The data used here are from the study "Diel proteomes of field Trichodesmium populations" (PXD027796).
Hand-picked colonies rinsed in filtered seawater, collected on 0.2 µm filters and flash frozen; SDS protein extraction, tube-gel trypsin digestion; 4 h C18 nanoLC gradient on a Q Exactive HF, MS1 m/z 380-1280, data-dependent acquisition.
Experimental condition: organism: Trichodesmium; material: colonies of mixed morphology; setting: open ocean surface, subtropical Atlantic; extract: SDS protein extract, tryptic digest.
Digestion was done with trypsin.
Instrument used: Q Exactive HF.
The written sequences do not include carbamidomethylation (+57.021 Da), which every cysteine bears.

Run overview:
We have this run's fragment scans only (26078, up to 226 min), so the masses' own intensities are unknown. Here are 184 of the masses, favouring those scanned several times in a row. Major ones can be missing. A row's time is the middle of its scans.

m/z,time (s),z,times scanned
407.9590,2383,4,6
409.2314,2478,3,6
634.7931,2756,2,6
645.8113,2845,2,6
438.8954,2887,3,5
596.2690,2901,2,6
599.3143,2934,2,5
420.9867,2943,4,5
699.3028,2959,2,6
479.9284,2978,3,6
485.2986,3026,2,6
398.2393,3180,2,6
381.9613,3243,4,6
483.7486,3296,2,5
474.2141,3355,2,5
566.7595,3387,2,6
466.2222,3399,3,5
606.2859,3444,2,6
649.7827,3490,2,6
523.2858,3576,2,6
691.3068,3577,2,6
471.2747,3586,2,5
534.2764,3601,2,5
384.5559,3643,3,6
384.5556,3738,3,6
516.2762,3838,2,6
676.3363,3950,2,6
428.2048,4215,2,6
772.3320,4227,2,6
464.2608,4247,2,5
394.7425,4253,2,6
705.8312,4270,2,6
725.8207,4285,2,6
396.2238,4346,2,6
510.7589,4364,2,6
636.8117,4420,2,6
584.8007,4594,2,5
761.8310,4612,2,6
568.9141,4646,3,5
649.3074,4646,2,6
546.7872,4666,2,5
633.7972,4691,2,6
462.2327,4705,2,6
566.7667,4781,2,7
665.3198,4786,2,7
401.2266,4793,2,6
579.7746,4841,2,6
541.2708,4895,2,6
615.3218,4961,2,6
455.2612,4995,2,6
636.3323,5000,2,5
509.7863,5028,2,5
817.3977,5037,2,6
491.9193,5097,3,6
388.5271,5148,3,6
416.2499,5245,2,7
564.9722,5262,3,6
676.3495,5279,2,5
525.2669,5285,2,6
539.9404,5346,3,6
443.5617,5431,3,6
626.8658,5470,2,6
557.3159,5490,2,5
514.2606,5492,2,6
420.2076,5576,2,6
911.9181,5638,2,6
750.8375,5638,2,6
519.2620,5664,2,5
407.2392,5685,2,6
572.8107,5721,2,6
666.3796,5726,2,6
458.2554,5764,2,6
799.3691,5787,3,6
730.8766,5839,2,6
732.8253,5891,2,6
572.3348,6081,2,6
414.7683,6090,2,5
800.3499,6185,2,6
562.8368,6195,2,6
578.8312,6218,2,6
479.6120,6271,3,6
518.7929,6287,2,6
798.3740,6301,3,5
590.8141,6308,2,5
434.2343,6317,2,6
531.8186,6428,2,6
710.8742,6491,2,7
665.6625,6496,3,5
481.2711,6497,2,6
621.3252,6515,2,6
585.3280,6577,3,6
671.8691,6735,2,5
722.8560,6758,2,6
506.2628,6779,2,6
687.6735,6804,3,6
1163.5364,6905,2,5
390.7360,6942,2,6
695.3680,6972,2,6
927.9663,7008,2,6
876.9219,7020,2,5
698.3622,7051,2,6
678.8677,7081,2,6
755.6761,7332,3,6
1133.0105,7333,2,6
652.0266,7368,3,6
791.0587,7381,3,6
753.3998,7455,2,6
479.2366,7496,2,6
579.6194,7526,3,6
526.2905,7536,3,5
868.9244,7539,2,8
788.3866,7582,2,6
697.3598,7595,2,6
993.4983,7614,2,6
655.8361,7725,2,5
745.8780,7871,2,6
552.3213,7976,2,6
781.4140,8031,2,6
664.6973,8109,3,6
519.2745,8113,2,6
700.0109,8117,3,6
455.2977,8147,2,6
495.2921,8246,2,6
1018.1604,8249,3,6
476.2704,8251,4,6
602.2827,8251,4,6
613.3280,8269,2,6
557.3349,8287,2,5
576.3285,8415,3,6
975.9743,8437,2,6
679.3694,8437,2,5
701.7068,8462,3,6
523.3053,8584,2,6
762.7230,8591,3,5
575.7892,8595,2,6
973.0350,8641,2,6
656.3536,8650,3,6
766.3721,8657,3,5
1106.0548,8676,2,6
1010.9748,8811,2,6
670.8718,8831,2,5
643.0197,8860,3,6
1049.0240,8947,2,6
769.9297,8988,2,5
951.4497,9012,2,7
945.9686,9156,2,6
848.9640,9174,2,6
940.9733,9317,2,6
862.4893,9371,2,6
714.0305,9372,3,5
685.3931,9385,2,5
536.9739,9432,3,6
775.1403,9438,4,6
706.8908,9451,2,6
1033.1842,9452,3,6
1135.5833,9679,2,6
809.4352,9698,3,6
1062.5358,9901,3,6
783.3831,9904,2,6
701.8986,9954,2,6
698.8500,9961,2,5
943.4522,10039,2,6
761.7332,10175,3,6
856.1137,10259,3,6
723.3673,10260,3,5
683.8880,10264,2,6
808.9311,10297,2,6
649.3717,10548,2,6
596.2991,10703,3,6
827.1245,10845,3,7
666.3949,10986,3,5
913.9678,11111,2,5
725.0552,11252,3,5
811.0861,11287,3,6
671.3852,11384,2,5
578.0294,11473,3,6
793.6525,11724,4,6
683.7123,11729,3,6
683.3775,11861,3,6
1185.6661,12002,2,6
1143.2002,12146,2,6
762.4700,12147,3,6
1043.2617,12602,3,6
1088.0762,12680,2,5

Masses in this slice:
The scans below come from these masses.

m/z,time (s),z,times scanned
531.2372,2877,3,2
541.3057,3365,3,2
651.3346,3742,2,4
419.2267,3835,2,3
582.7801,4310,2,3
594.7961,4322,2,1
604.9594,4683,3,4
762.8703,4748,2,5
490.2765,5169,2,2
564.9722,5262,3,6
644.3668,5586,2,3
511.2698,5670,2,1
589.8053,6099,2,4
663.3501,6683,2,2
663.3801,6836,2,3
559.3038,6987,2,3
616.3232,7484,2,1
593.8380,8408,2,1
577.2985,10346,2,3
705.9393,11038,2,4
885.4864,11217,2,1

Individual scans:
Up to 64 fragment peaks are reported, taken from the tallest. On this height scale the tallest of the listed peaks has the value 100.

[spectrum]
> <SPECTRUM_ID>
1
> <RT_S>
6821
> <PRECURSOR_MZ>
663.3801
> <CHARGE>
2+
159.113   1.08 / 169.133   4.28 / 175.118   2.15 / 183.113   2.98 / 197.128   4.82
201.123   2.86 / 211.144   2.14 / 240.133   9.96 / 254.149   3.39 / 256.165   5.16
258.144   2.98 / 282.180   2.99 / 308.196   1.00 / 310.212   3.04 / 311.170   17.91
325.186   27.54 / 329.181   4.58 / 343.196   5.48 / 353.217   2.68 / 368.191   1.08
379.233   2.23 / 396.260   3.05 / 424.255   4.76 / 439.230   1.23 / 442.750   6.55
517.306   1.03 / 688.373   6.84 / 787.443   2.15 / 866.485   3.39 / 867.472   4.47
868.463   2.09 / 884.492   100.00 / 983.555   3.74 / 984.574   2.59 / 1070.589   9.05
Ranked matches:
- AAISVPVGNATLGR: 99%
Peak identities: 169.133 (int. VP-CO), 175.118 (y1), 183.113 (int. IS-H2O), 197.128 (int. VP), 201.123 (int. IS), 254.149 (int. PVG), 256.165 (b3), 325.186 (b4-H2O), 343.196 (b4), 353.217 (int. VPVG), 368.191 (int. PVGN), 424.255 (b5-H2O), 439.230 (int. PVGNA), 442.750 (y9 2+), 517.306 (y5), 688.373 (y7), 787.443 (y8), 866.485 (y9-H2O), 867.472 (y9-NH3), 884.492 (y9), 983.555 (y10), 1070.589 (y11)

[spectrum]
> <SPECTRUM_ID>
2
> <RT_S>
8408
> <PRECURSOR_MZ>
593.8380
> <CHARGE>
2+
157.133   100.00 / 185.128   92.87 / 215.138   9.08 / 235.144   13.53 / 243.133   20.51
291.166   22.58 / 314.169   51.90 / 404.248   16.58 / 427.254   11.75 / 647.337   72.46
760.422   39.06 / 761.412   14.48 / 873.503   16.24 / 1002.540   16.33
Ranked matches:
- AIELLGGELGSK: 99%
Peak identities: 157.133 (a2), 185.128 (b2), 215.138 (int. IE-CO), 243.133 (int. IE), 291.166 (y3), 314.169 (b3), 404.248 (y4), 427.254 (b4), 647.337 (y7), 760.422 (y8), 873.503 (y9), 1002.540 (y10)

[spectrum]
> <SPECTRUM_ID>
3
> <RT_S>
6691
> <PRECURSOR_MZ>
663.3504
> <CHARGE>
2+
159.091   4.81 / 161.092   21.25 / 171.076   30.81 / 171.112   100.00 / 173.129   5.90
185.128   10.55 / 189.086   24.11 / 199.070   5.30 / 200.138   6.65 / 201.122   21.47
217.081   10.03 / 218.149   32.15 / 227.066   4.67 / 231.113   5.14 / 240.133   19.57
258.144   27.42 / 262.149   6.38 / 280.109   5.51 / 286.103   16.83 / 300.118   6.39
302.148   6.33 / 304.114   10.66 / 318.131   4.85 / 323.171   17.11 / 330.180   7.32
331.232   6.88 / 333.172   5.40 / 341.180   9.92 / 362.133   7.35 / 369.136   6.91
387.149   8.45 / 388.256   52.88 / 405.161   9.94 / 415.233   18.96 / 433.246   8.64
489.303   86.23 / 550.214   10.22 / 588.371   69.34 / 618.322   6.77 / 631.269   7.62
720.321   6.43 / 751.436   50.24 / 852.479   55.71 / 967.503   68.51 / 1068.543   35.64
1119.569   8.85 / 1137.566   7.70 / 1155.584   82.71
Ranked matches:
- GISTDTYVTGLAK: 99%
Peak identities: 161.092 (int. ST-CO), 171.076 (int. ST-H2O), 171.112 (b2), 185.128 (int. LA), 189.086 (int. ST), 199.070 (int. TD-H2O), 200.138 (y2-H2O), 201.122 (y2-NH3), 217.081 (int. TD), 218.149 (y2), 240.133 (b3-H2O), 258.144 (b3), 286.103 (int. STD-H2O), 300.118 (int. TDT-H2O), 304.114 (int. STD), 318.131 (int. TDT), 331.232 (y3), 341.180 (b4-H2O), 388.256 (y4), 405.161 (int. STDT), 489.303 (y5), 588.371 (y6), 720.321 (b7-H2O), 751.436 (y7), 852.479 (y8), 967.503 (y9), 1068.543 (y10), 1137.566 (y11-H2O), 1155.584 (y11)

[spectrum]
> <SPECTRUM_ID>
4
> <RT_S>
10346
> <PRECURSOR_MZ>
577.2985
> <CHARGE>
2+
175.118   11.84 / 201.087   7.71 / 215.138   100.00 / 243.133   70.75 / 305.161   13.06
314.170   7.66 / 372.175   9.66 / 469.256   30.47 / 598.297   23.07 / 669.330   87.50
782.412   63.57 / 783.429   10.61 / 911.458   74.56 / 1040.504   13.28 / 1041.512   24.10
Ranked matches:
- LEEIAEFFR: 99%
Peak identities: 175.118 (y1), 201.087 (int. AE), 215.138 (a2), 243.133 (b2), 305.161 (y2-NH3), 314.170 (int. EIA), 372.175 (b3), 469.256 (y3), 598.297 (y4), 669.330 (y5), 782.412 (y6), 911.458 (y7), 1040.504 (y8)

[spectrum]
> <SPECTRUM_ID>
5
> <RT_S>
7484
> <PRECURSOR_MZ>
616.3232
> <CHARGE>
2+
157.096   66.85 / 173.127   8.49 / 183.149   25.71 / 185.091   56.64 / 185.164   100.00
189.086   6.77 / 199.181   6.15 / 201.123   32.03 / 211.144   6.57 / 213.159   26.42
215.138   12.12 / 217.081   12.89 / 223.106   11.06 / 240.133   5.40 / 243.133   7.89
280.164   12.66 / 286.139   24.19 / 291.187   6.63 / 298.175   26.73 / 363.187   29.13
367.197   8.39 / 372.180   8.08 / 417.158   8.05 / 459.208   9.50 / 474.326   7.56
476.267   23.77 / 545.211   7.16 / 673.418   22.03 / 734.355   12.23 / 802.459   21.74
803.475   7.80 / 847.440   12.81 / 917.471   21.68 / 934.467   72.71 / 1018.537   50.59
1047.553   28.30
Ranked matches:
- SPLSLEELSEK: 99%
Peak identities: 157.096 (a2), 173.127 (int. LS-CO), 183.149 (int. PL-CO), 185.091 (b2), 189.086 (int. SE-CO), 201.123 (int. LS), 211.144 (int. PL), 215.138 (int. LE-CO), 217.081 (int. SE), 243.133 (int. LE), 280.164 (b3-H2O), 298.175 (b3), 363.187 (y3), 367.197 (b4-H2O), 459.208 (int. SLEE), 476.267 (y4), 734.355 (y6), 847.440 (y7), 934.467 (y8), 1047.553 (y9)

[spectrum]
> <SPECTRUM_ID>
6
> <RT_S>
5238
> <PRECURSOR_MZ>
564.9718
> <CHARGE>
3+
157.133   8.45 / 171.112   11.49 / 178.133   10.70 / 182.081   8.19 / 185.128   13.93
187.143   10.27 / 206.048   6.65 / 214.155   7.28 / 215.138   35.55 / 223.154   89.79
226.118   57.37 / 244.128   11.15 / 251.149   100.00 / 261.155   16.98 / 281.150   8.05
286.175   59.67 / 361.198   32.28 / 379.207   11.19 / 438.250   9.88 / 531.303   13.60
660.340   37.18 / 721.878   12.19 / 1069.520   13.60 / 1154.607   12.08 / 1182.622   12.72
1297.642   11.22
Ranked matches: unidentified

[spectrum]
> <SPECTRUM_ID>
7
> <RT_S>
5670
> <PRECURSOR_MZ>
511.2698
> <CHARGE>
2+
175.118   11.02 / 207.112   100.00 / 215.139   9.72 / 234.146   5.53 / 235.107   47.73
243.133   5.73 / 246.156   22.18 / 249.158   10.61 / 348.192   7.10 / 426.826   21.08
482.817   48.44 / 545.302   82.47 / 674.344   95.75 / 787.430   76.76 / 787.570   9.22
Ranked matches:
- AYIEGLEAR: 99%
Peak identities: 175.118 (y1), 207.112 (a2), 215.139 (int. IE-CO), 235.107 (b2), 243.133 (int. IE), 246.156 (y2), 348.192 (b3), 545.302 (y5), 674.344 (y6), 787.430 (y7)

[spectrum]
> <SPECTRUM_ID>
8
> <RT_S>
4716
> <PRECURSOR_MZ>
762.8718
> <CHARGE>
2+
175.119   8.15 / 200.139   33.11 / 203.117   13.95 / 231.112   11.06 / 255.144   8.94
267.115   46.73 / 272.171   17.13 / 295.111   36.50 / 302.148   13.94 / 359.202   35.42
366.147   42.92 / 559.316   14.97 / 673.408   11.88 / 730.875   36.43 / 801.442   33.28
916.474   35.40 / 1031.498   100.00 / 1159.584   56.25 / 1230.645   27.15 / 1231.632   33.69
Ranked matches:
- M(+15.99)FAKDN(+0.98)EITVSPR: 99%
Peak identities: 175.119 (y1), 200.139 (int. AK), 231.112 (b2-CH4SO), 255.144 (y2-NH3), 267.115 (a2), 272.171 (y2), 295.111 (b2), 302.148 (b3-CH4SO), 359.202 (y3), 366.147 (b3), 559.316 (y5), 730.875 (precursor-CH4SO 2+), 801.442 (y7), 916.474 (y8), 1031.498 (y9), 1159.584 (y10), 1230.645 (y11)

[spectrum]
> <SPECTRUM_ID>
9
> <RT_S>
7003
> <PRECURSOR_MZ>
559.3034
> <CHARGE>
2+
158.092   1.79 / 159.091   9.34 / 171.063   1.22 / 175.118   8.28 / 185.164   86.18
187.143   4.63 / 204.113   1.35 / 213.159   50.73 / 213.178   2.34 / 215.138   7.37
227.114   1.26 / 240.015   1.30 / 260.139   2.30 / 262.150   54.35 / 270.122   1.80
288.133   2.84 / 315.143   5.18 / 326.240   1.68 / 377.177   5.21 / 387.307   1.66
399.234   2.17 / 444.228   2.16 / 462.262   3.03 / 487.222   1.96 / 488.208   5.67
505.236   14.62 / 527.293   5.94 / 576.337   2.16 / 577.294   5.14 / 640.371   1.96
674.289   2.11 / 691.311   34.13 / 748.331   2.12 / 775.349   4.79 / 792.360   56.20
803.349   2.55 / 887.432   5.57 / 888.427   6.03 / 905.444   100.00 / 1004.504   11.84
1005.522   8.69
Ranked matches:
- LVIVE(+14.02)SCQR: 80%
Peak identities: 158.092 (y1-NH3), 175.118 (y1), 185.164 (a2), 213.159 (b2), 326.240 (b3), 444.228 (y7-H2O 2+), 775.349 (y6-NH3), 792.360 (y6), 887.432 (y7-H2O), 888.427 (y7-NH3), 905.444 (y7), 1004.504 (y8)

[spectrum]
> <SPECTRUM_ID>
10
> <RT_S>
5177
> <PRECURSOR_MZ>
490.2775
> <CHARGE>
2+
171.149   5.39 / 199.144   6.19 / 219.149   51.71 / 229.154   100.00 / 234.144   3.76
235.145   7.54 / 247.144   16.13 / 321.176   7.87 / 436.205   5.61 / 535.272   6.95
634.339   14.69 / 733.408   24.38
Ranked matches:
- FVVVVDSSK: 99%
Peak identities: 171.149 (int. VV-CO), 199.144 (int. VV), 219.149 (a2), 234.144 (y2), 247.144 (b2), 321.176 (y3), 436.205 (y4), 535.272 (y5), 634.339 (y6), 733.408 (y7)

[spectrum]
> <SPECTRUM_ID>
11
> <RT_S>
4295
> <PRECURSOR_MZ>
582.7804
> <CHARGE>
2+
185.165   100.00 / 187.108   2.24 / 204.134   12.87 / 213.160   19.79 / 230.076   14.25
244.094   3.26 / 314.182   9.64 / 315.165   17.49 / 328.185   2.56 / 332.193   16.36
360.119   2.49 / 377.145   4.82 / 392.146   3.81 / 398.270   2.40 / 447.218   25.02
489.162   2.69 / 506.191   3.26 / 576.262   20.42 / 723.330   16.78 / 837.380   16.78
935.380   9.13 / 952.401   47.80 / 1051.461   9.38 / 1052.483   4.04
Ranked matches:
- LVDNFEDQGK: 99%
Peak identities: 185.165 (a2), 187.108 (y2-NH3), 204.134 (y2), 213.160 (b2), 230.076 (int. DN), 244.094 (int. DQ), 314.182 (y3-H2O), 315.165 (y3-NH3), 328.185 (b3), 332.193 (y3), 377.145 (int. DNF), 392.146 (int. FED), 447.218 (y4), 506.191 (int. DNFE), 576.262 (y5), 723.330 (y6), 837.380 (y7), 935.380 (y8-NH3), 952.401 (y8), 1051.461 (y9)

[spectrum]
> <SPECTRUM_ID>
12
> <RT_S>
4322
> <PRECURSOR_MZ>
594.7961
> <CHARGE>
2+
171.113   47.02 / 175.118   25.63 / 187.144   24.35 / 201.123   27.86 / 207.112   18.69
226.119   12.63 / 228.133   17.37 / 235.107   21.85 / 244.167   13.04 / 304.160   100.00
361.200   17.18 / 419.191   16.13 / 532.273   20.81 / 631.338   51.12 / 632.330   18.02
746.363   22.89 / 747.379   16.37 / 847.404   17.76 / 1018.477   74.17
Ranked matches:
- VAGNTDVLDER: 99%
Peak identities: 171.113 (b2), 175.118 (y1), 228.133 (b3), 304.160 (y2), 419.191 (y3), 532.273 (y4), 631.338 (y5), 746.363 (y6), 847.404 (y7), 1018.477 (y9)

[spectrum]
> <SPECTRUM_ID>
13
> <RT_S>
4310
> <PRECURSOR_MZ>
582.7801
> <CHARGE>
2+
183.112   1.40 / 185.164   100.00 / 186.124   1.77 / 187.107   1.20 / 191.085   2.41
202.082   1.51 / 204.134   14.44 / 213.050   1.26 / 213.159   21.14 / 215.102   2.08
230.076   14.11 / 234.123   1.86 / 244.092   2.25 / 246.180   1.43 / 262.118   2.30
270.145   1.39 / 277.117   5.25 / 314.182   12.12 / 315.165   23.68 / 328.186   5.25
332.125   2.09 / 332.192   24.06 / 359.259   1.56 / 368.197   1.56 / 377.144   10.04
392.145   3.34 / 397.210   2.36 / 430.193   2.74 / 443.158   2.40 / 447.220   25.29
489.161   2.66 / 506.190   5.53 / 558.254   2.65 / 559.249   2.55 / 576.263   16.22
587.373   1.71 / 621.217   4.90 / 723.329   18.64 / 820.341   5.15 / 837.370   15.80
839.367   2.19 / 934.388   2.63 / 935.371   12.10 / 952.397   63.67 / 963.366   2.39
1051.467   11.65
Same precursor as scan 11 and at about the same time. Recurring here: scan 11's y2, y3, y4, y5, y6, y7, y8 and y9.
Ranked matches:
- LVDNFEDQGK: 99%
Peak identities: 185.164 (a2), 186.124 (y2-H2O), 187.107 (y2-NH3), 202.082 (int. DN-CO), 204.134 (y2), 213.159 (b2), 215.102 (int. VD), 230.076 (int. DN), 234.123 (int. NF-CO), 244.092 (int. DQ), 262.118 (int. NF), 277.117 (int. FE), 314.182 (y3-H2O), 315.165 (y3-NH3), 328.186 (b3), 332.192 (y3), 377.144 (int. DNF), 392.145 (int. FED), 430.193 (y4-NH3), 447.220 (y4), 506.190 (int. DNFE), 558.254 (y5-H2O), 576.263 (y5), 723.329 (y6), 820.341 (y7-NH3), 837.370 (y7), 934.388 (y8-H2O), 935.371 (y8-NH3), 952.397 (y8), 1051.467 (y9)

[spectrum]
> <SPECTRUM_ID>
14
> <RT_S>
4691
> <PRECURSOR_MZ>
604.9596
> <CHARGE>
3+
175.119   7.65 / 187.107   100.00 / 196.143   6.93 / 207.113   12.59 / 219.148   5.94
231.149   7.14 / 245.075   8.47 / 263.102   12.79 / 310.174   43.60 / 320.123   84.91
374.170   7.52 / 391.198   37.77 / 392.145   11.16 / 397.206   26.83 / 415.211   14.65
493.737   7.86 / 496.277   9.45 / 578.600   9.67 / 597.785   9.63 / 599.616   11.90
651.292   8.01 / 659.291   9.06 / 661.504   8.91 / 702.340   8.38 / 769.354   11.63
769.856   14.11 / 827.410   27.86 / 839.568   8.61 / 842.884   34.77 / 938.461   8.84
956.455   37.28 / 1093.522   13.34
Ranked matches:
- KFDEVTHETTEVSYK: 99%
Peak identities: 187.107 (int. VS), 245.075 (int. DE), 263.102 (int. FD), 310.174 (y2), 374.170 (b3-NH3), 391.198 (b3), 392.145 (int. FDE), 397.206 (y3), 493.737 (b8 2+), 496.277 (y4), 597.785 (y10 2+), 659.291 (b11 2+), 702.340 (b6-H2O), 769.354 (y13 2+), 769.856 (y13 2+ isotope), 827.410 (y7), 842.884 (y14 2+), 938.461 (y8-H2O), 956.455 (y8), 1093.522 (y9)

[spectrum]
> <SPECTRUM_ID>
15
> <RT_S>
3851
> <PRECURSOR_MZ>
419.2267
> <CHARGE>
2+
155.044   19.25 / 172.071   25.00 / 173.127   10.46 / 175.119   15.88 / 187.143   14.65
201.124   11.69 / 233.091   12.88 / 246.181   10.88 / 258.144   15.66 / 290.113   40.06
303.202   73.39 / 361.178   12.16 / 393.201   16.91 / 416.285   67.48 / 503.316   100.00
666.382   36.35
Ranked matches:
- GNYSLGVK: 99%
Peak identities: 155.044 (b2-NH3), 172.071 (b2), 173.127 (int. SL-CO), 201.124 (int. SL), 246.181 (y2), 258.144 (int. SLG), 303.202 (y3), 416.285 (y4), 503.316 (y5), 666.382 (y6)

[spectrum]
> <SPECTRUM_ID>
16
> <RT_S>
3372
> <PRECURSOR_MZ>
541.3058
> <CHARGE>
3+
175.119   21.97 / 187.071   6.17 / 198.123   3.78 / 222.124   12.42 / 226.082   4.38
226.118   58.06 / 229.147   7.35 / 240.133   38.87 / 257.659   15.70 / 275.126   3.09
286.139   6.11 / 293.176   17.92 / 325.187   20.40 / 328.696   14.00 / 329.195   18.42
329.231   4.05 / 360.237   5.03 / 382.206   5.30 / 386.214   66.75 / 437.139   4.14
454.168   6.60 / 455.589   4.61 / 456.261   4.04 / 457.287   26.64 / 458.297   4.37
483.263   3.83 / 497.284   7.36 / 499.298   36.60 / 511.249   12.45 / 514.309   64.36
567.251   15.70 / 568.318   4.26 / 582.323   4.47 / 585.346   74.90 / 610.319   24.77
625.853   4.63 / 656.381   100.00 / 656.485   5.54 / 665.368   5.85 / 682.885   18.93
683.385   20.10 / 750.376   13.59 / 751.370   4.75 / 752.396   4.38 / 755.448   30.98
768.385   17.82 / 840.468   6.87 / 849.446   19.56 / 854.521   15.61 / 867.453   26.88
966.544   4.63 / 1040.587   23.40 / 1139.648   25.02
Ranked matches:
- E(+14.02)K(+14.02)PQVGEAVAAGPGKR: 15%
- E(+14.02)KPQVGE(+14.02)VAAAGPGKR: 15%
Peak identities, assuming the first: 175.119 (y1), 187.071 (int. GE), 198.123 (int. PQ-CO), 226.118 (int. PQ), 229.147 (y4 2+), 257.659 (y5 2+), 286.139 (int. VGE), 293.176 (y6 2+), 325.187 (b6-H2O 2+), 328.696 (y7 2+), 360.237 (y3), 382.206 (int. PQVG), 457.287 (y4), 497.284 (y5-NH3), 511.249 (int. PQVGE), 514.309 (y5), 568.318 (y6-NH3), 585.346 (y6), 656.381 (y7), 755.448 (y8), 849.446 (b8-H2O), 867.453 (b8)

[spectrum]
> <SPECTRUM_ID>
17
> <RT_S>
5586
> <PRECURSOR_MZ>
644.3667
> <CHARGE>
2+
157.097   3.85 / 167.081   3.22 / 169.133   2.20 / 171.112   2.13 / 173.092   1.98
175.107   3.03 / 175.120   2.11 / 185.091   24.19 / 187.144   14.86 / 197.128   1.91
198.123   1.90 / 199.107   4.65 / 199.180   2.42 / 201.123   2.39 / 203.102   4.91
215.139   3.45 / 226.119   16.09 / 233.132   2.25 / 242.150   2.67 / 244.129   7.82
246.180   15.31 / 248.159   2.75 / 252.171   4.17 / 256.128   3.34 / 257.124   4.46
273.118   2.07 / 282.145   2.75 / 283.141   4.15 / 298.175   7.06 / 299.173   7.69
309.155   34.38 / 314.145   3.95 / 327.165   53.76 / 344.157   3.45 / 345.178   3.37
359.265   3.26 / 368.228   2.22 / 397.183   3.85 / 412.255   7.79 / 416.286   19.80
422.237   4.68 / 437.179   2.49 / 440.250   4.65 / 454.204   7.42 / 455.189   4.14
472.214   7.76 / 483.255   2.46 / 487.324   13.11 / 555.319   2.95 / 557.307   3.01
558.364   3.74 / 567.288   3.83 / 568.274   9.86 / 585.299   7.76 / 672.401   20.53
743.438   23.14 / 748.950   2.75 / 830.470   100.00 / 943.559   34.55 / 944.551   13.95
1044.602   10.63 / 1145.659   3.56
Ranked matches:
- AATTISANAAGIVK: 99%
Peak identities: 171.112 (int. GI), 173.092 (int. AT), 175.107 (int. TT-CO), 185.091 (int. TT-H2O), 187.144 (int. TI-CO), 197.128 (int. TI-H2O), 201.123 (int. IS), 203.102 (int. TT), 215.139 (int. TI), 226.119 (b3-H2O), 242.150 (int. AGI), 244.129 (b3), 246.180 (y2), 257.124 (int. ANA), 273.118 (int. SAN), 314.145 (int. NAAG), 327.165 (b4-H2O), 344.157 (int. SANA), 345.178 (b4), 359.265 (y3), 416.286 (y4), 440.250 (b5-H2O), 487.324 (y5), 558.364 (y6), 672.401 (y7), 743.438 (y8), 830.470 (y9), 943.559 (y10), 1044.602 (y11), 1145.659 (y12)

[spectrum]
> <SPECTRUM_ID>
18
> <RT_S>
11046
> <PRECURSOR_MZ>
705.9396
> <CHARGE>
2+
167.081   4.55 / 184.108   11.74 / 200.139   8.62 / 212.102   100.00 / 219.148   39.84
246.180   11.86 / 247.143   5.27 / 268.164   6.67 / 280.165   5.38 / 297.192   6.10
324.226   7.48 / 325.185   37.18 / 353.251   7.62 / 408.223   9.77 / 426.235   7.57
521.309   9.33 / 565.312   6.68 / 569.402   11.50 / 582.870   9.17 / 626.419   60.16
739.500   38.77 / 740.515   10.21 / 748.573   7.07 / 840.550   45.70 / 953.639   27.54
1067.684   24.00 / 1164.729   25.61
Ranked matches:
- FVPNITIGPLIVK: 99%
Peak identities: 184.108 (int. PN-CO), 212.102 (int. PN), 219.148 (a2), 246.180 (y2), 247.143 (b2), 268.164 (int. IGP), 324.226 (int. PLI), 325.185 (int. PNI), 426.235 (int. PNIT), 569.402 (y5), 582.870 (y11 2+), 626.419 (y6), 739.500 (y7), 840.550 (y8), 953.639 (y9), 1067.684 (y10), 1164.729 (y11)

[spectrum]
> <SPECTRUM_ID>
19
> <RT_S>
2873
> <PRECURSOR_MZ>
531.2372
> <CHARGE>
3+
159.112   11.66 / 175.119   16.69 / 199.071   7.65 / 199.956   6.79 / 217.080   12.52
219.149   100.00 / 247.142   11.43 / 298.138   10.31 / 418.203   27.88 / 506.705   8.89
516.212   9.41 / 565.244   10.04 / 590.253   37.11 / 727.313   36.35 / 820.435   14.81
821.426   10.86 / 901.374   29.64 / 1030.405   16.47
Ranked matches:
- FVESVESSHGDQDR: 99%
Peak identities: 175.119 (y1), 199.071 (int. ES-H2O), 217.080 (int. ES), 219.149 (a2), 247.142 (b2), 418.203 (y3), 506.705 (y9-H2O 2+), 516.212 (y4-NH3), 565.244 (y10 2+), 590.253 (y5), 727.313 (y6), 901.374 (y8), 1030.405 (y9)

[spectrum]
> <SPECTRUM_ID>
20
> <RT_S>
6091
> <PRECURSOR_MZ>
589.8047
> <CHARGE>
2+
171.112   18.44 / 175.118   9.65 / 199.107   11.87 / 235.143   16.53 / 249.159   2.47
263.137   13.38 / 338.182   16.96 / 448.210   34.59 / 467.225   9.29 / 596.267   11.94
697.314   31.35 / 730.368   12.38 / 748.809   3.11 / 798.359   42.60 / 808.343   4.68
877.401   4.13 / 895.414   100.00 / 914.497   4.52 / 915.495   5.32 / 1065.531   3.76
Ranked matches:
- LGIPTTEEYR: 99%
Peak identities: 171.112 (b2), 175.118 (y1), 199.107 (int. PT), 338.182 (y2), 448.210 (y7 2+), 467.225 (y3), 596.267 (y4), 697.314 (y5), 798.359 (y6), 877.401 (y7-H2O), 895.414 (y7)

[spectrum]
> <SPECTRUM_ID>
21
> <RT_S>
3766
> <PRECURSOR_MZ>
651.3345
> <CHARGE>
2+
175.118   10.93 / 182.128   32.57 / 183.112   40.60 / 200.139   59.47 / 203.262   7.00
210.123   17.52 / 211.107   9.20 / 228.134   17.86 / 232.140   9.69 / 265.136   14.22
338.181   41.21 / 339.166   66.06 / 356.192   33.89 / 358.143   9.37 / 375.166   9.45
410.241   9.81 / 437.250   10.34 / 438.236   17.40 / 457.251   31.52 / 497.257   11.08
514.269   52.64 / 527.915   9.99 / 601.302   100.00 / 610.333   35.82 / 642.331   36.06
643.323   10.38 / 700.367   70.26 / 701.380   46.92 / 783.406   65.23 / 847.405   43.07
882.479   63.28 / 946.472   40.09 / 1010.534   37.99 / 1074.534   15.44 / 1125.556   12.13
Ranked matches:
- QVQVM(+15.99)VSGPGAGR: 99%
Peak identities: 175.118 (y1), 200.139 (a2), 210.123 (b2-H2O), 211.107 (b2-NH3), 228.134 (b2), 232.140 (y2), 338.181 (b3-H2O), 339.166 (b3-NH3), 356.192 (b3), 375.166 (int. QVM(+15.99)), 437.250 (b4-H2O), 438.236 (b4-NH3), 457.251 (y5), 514.269 (y6), 601.302 (y7), 642.331 (precursor-H2O 2+), 700.367 (y8), 783.406 (y9-CH4SO), 847.405 (y9), 882.479 (y10-CH4SO), 946.472 (y10), 1010.534 (y11-CH4SO), 1074.534 (y11)

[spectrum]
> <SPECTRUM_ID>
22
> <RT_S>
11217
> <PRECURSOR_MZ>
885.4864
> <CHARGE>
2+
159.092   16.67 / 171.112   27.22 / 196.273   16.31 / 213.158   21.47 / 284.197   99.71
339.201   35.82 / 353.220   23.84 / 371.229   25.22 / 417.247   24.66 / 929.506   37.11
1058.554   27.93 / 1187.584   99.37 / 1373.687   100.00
Ranked matches:
- IGLISVEQ(+0.98)AEQAIQAAK: 85%
Peak identities: 171.112 (b2), 284.197 (b3), 371.229 (int. GLIS), 417.247 (y4), 929.506 (y9), 1058.554 (y10), 1187.584 (y11), 1373.687 (y13)

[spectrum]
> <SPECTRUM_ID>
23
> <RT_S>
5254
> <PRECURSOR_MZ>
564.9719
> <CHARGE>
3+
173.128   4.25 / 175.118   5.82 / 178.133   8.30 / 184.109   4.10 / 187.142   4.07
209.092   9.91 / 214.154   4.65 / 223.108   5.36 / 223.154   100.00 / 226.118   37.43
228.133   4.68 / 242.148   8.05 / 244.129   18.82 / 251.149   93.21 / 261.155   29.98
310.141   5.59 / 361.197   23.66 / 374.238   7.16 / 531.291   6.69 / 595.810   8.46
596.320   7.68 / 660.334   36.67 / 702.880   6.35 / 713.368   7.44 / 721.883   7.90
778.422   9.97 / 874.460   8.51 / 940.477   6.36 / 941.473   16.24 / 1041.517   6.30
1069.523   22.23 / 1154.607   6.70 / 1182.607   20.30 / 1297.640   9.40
Ranked matches: unassigned

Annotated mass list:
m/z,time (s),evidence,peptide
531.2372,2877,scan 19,FVESVESSHGDQDR
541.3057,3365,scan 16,E(+14.02)K(+14.02)PQVGEAVAAGPGKR (only a guess)
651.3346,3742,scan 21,QVQVM(+15.99)VSGPGAGR
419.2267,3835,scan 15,GNYSLGVK
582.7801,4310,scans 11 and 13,LVDNFEDQGK
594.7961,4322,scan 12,VAGNTDVLDER
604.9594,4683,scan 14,KFDEVTHETTEVSYK
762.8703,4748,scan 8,M(+15.99)FAKDN(+0.98)EITVSPR
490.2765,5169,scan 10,FVVVVDSSK
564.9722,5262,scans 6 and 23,unknown
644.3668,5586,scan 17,AATTISANAAGIVK
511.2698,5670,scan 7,AYIEGLEAR
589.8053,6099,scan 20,LGIPTTEEYR
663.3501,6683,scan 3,GISTDTYVTGLAK
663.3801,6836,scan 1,AAISVPVGNATLGR
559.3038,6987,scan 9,LVIVE(+14.02)SCQR (uncertain)
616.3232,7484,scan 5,SPLSLEELSEK
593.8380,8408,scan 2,AIELLGGELGSK
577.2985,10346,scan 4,LEEIAEFFR
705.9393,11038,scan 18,FVPNITIGPLIVK
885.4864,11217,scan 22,IGLISVEQ(+0.98)AEQAIQAAK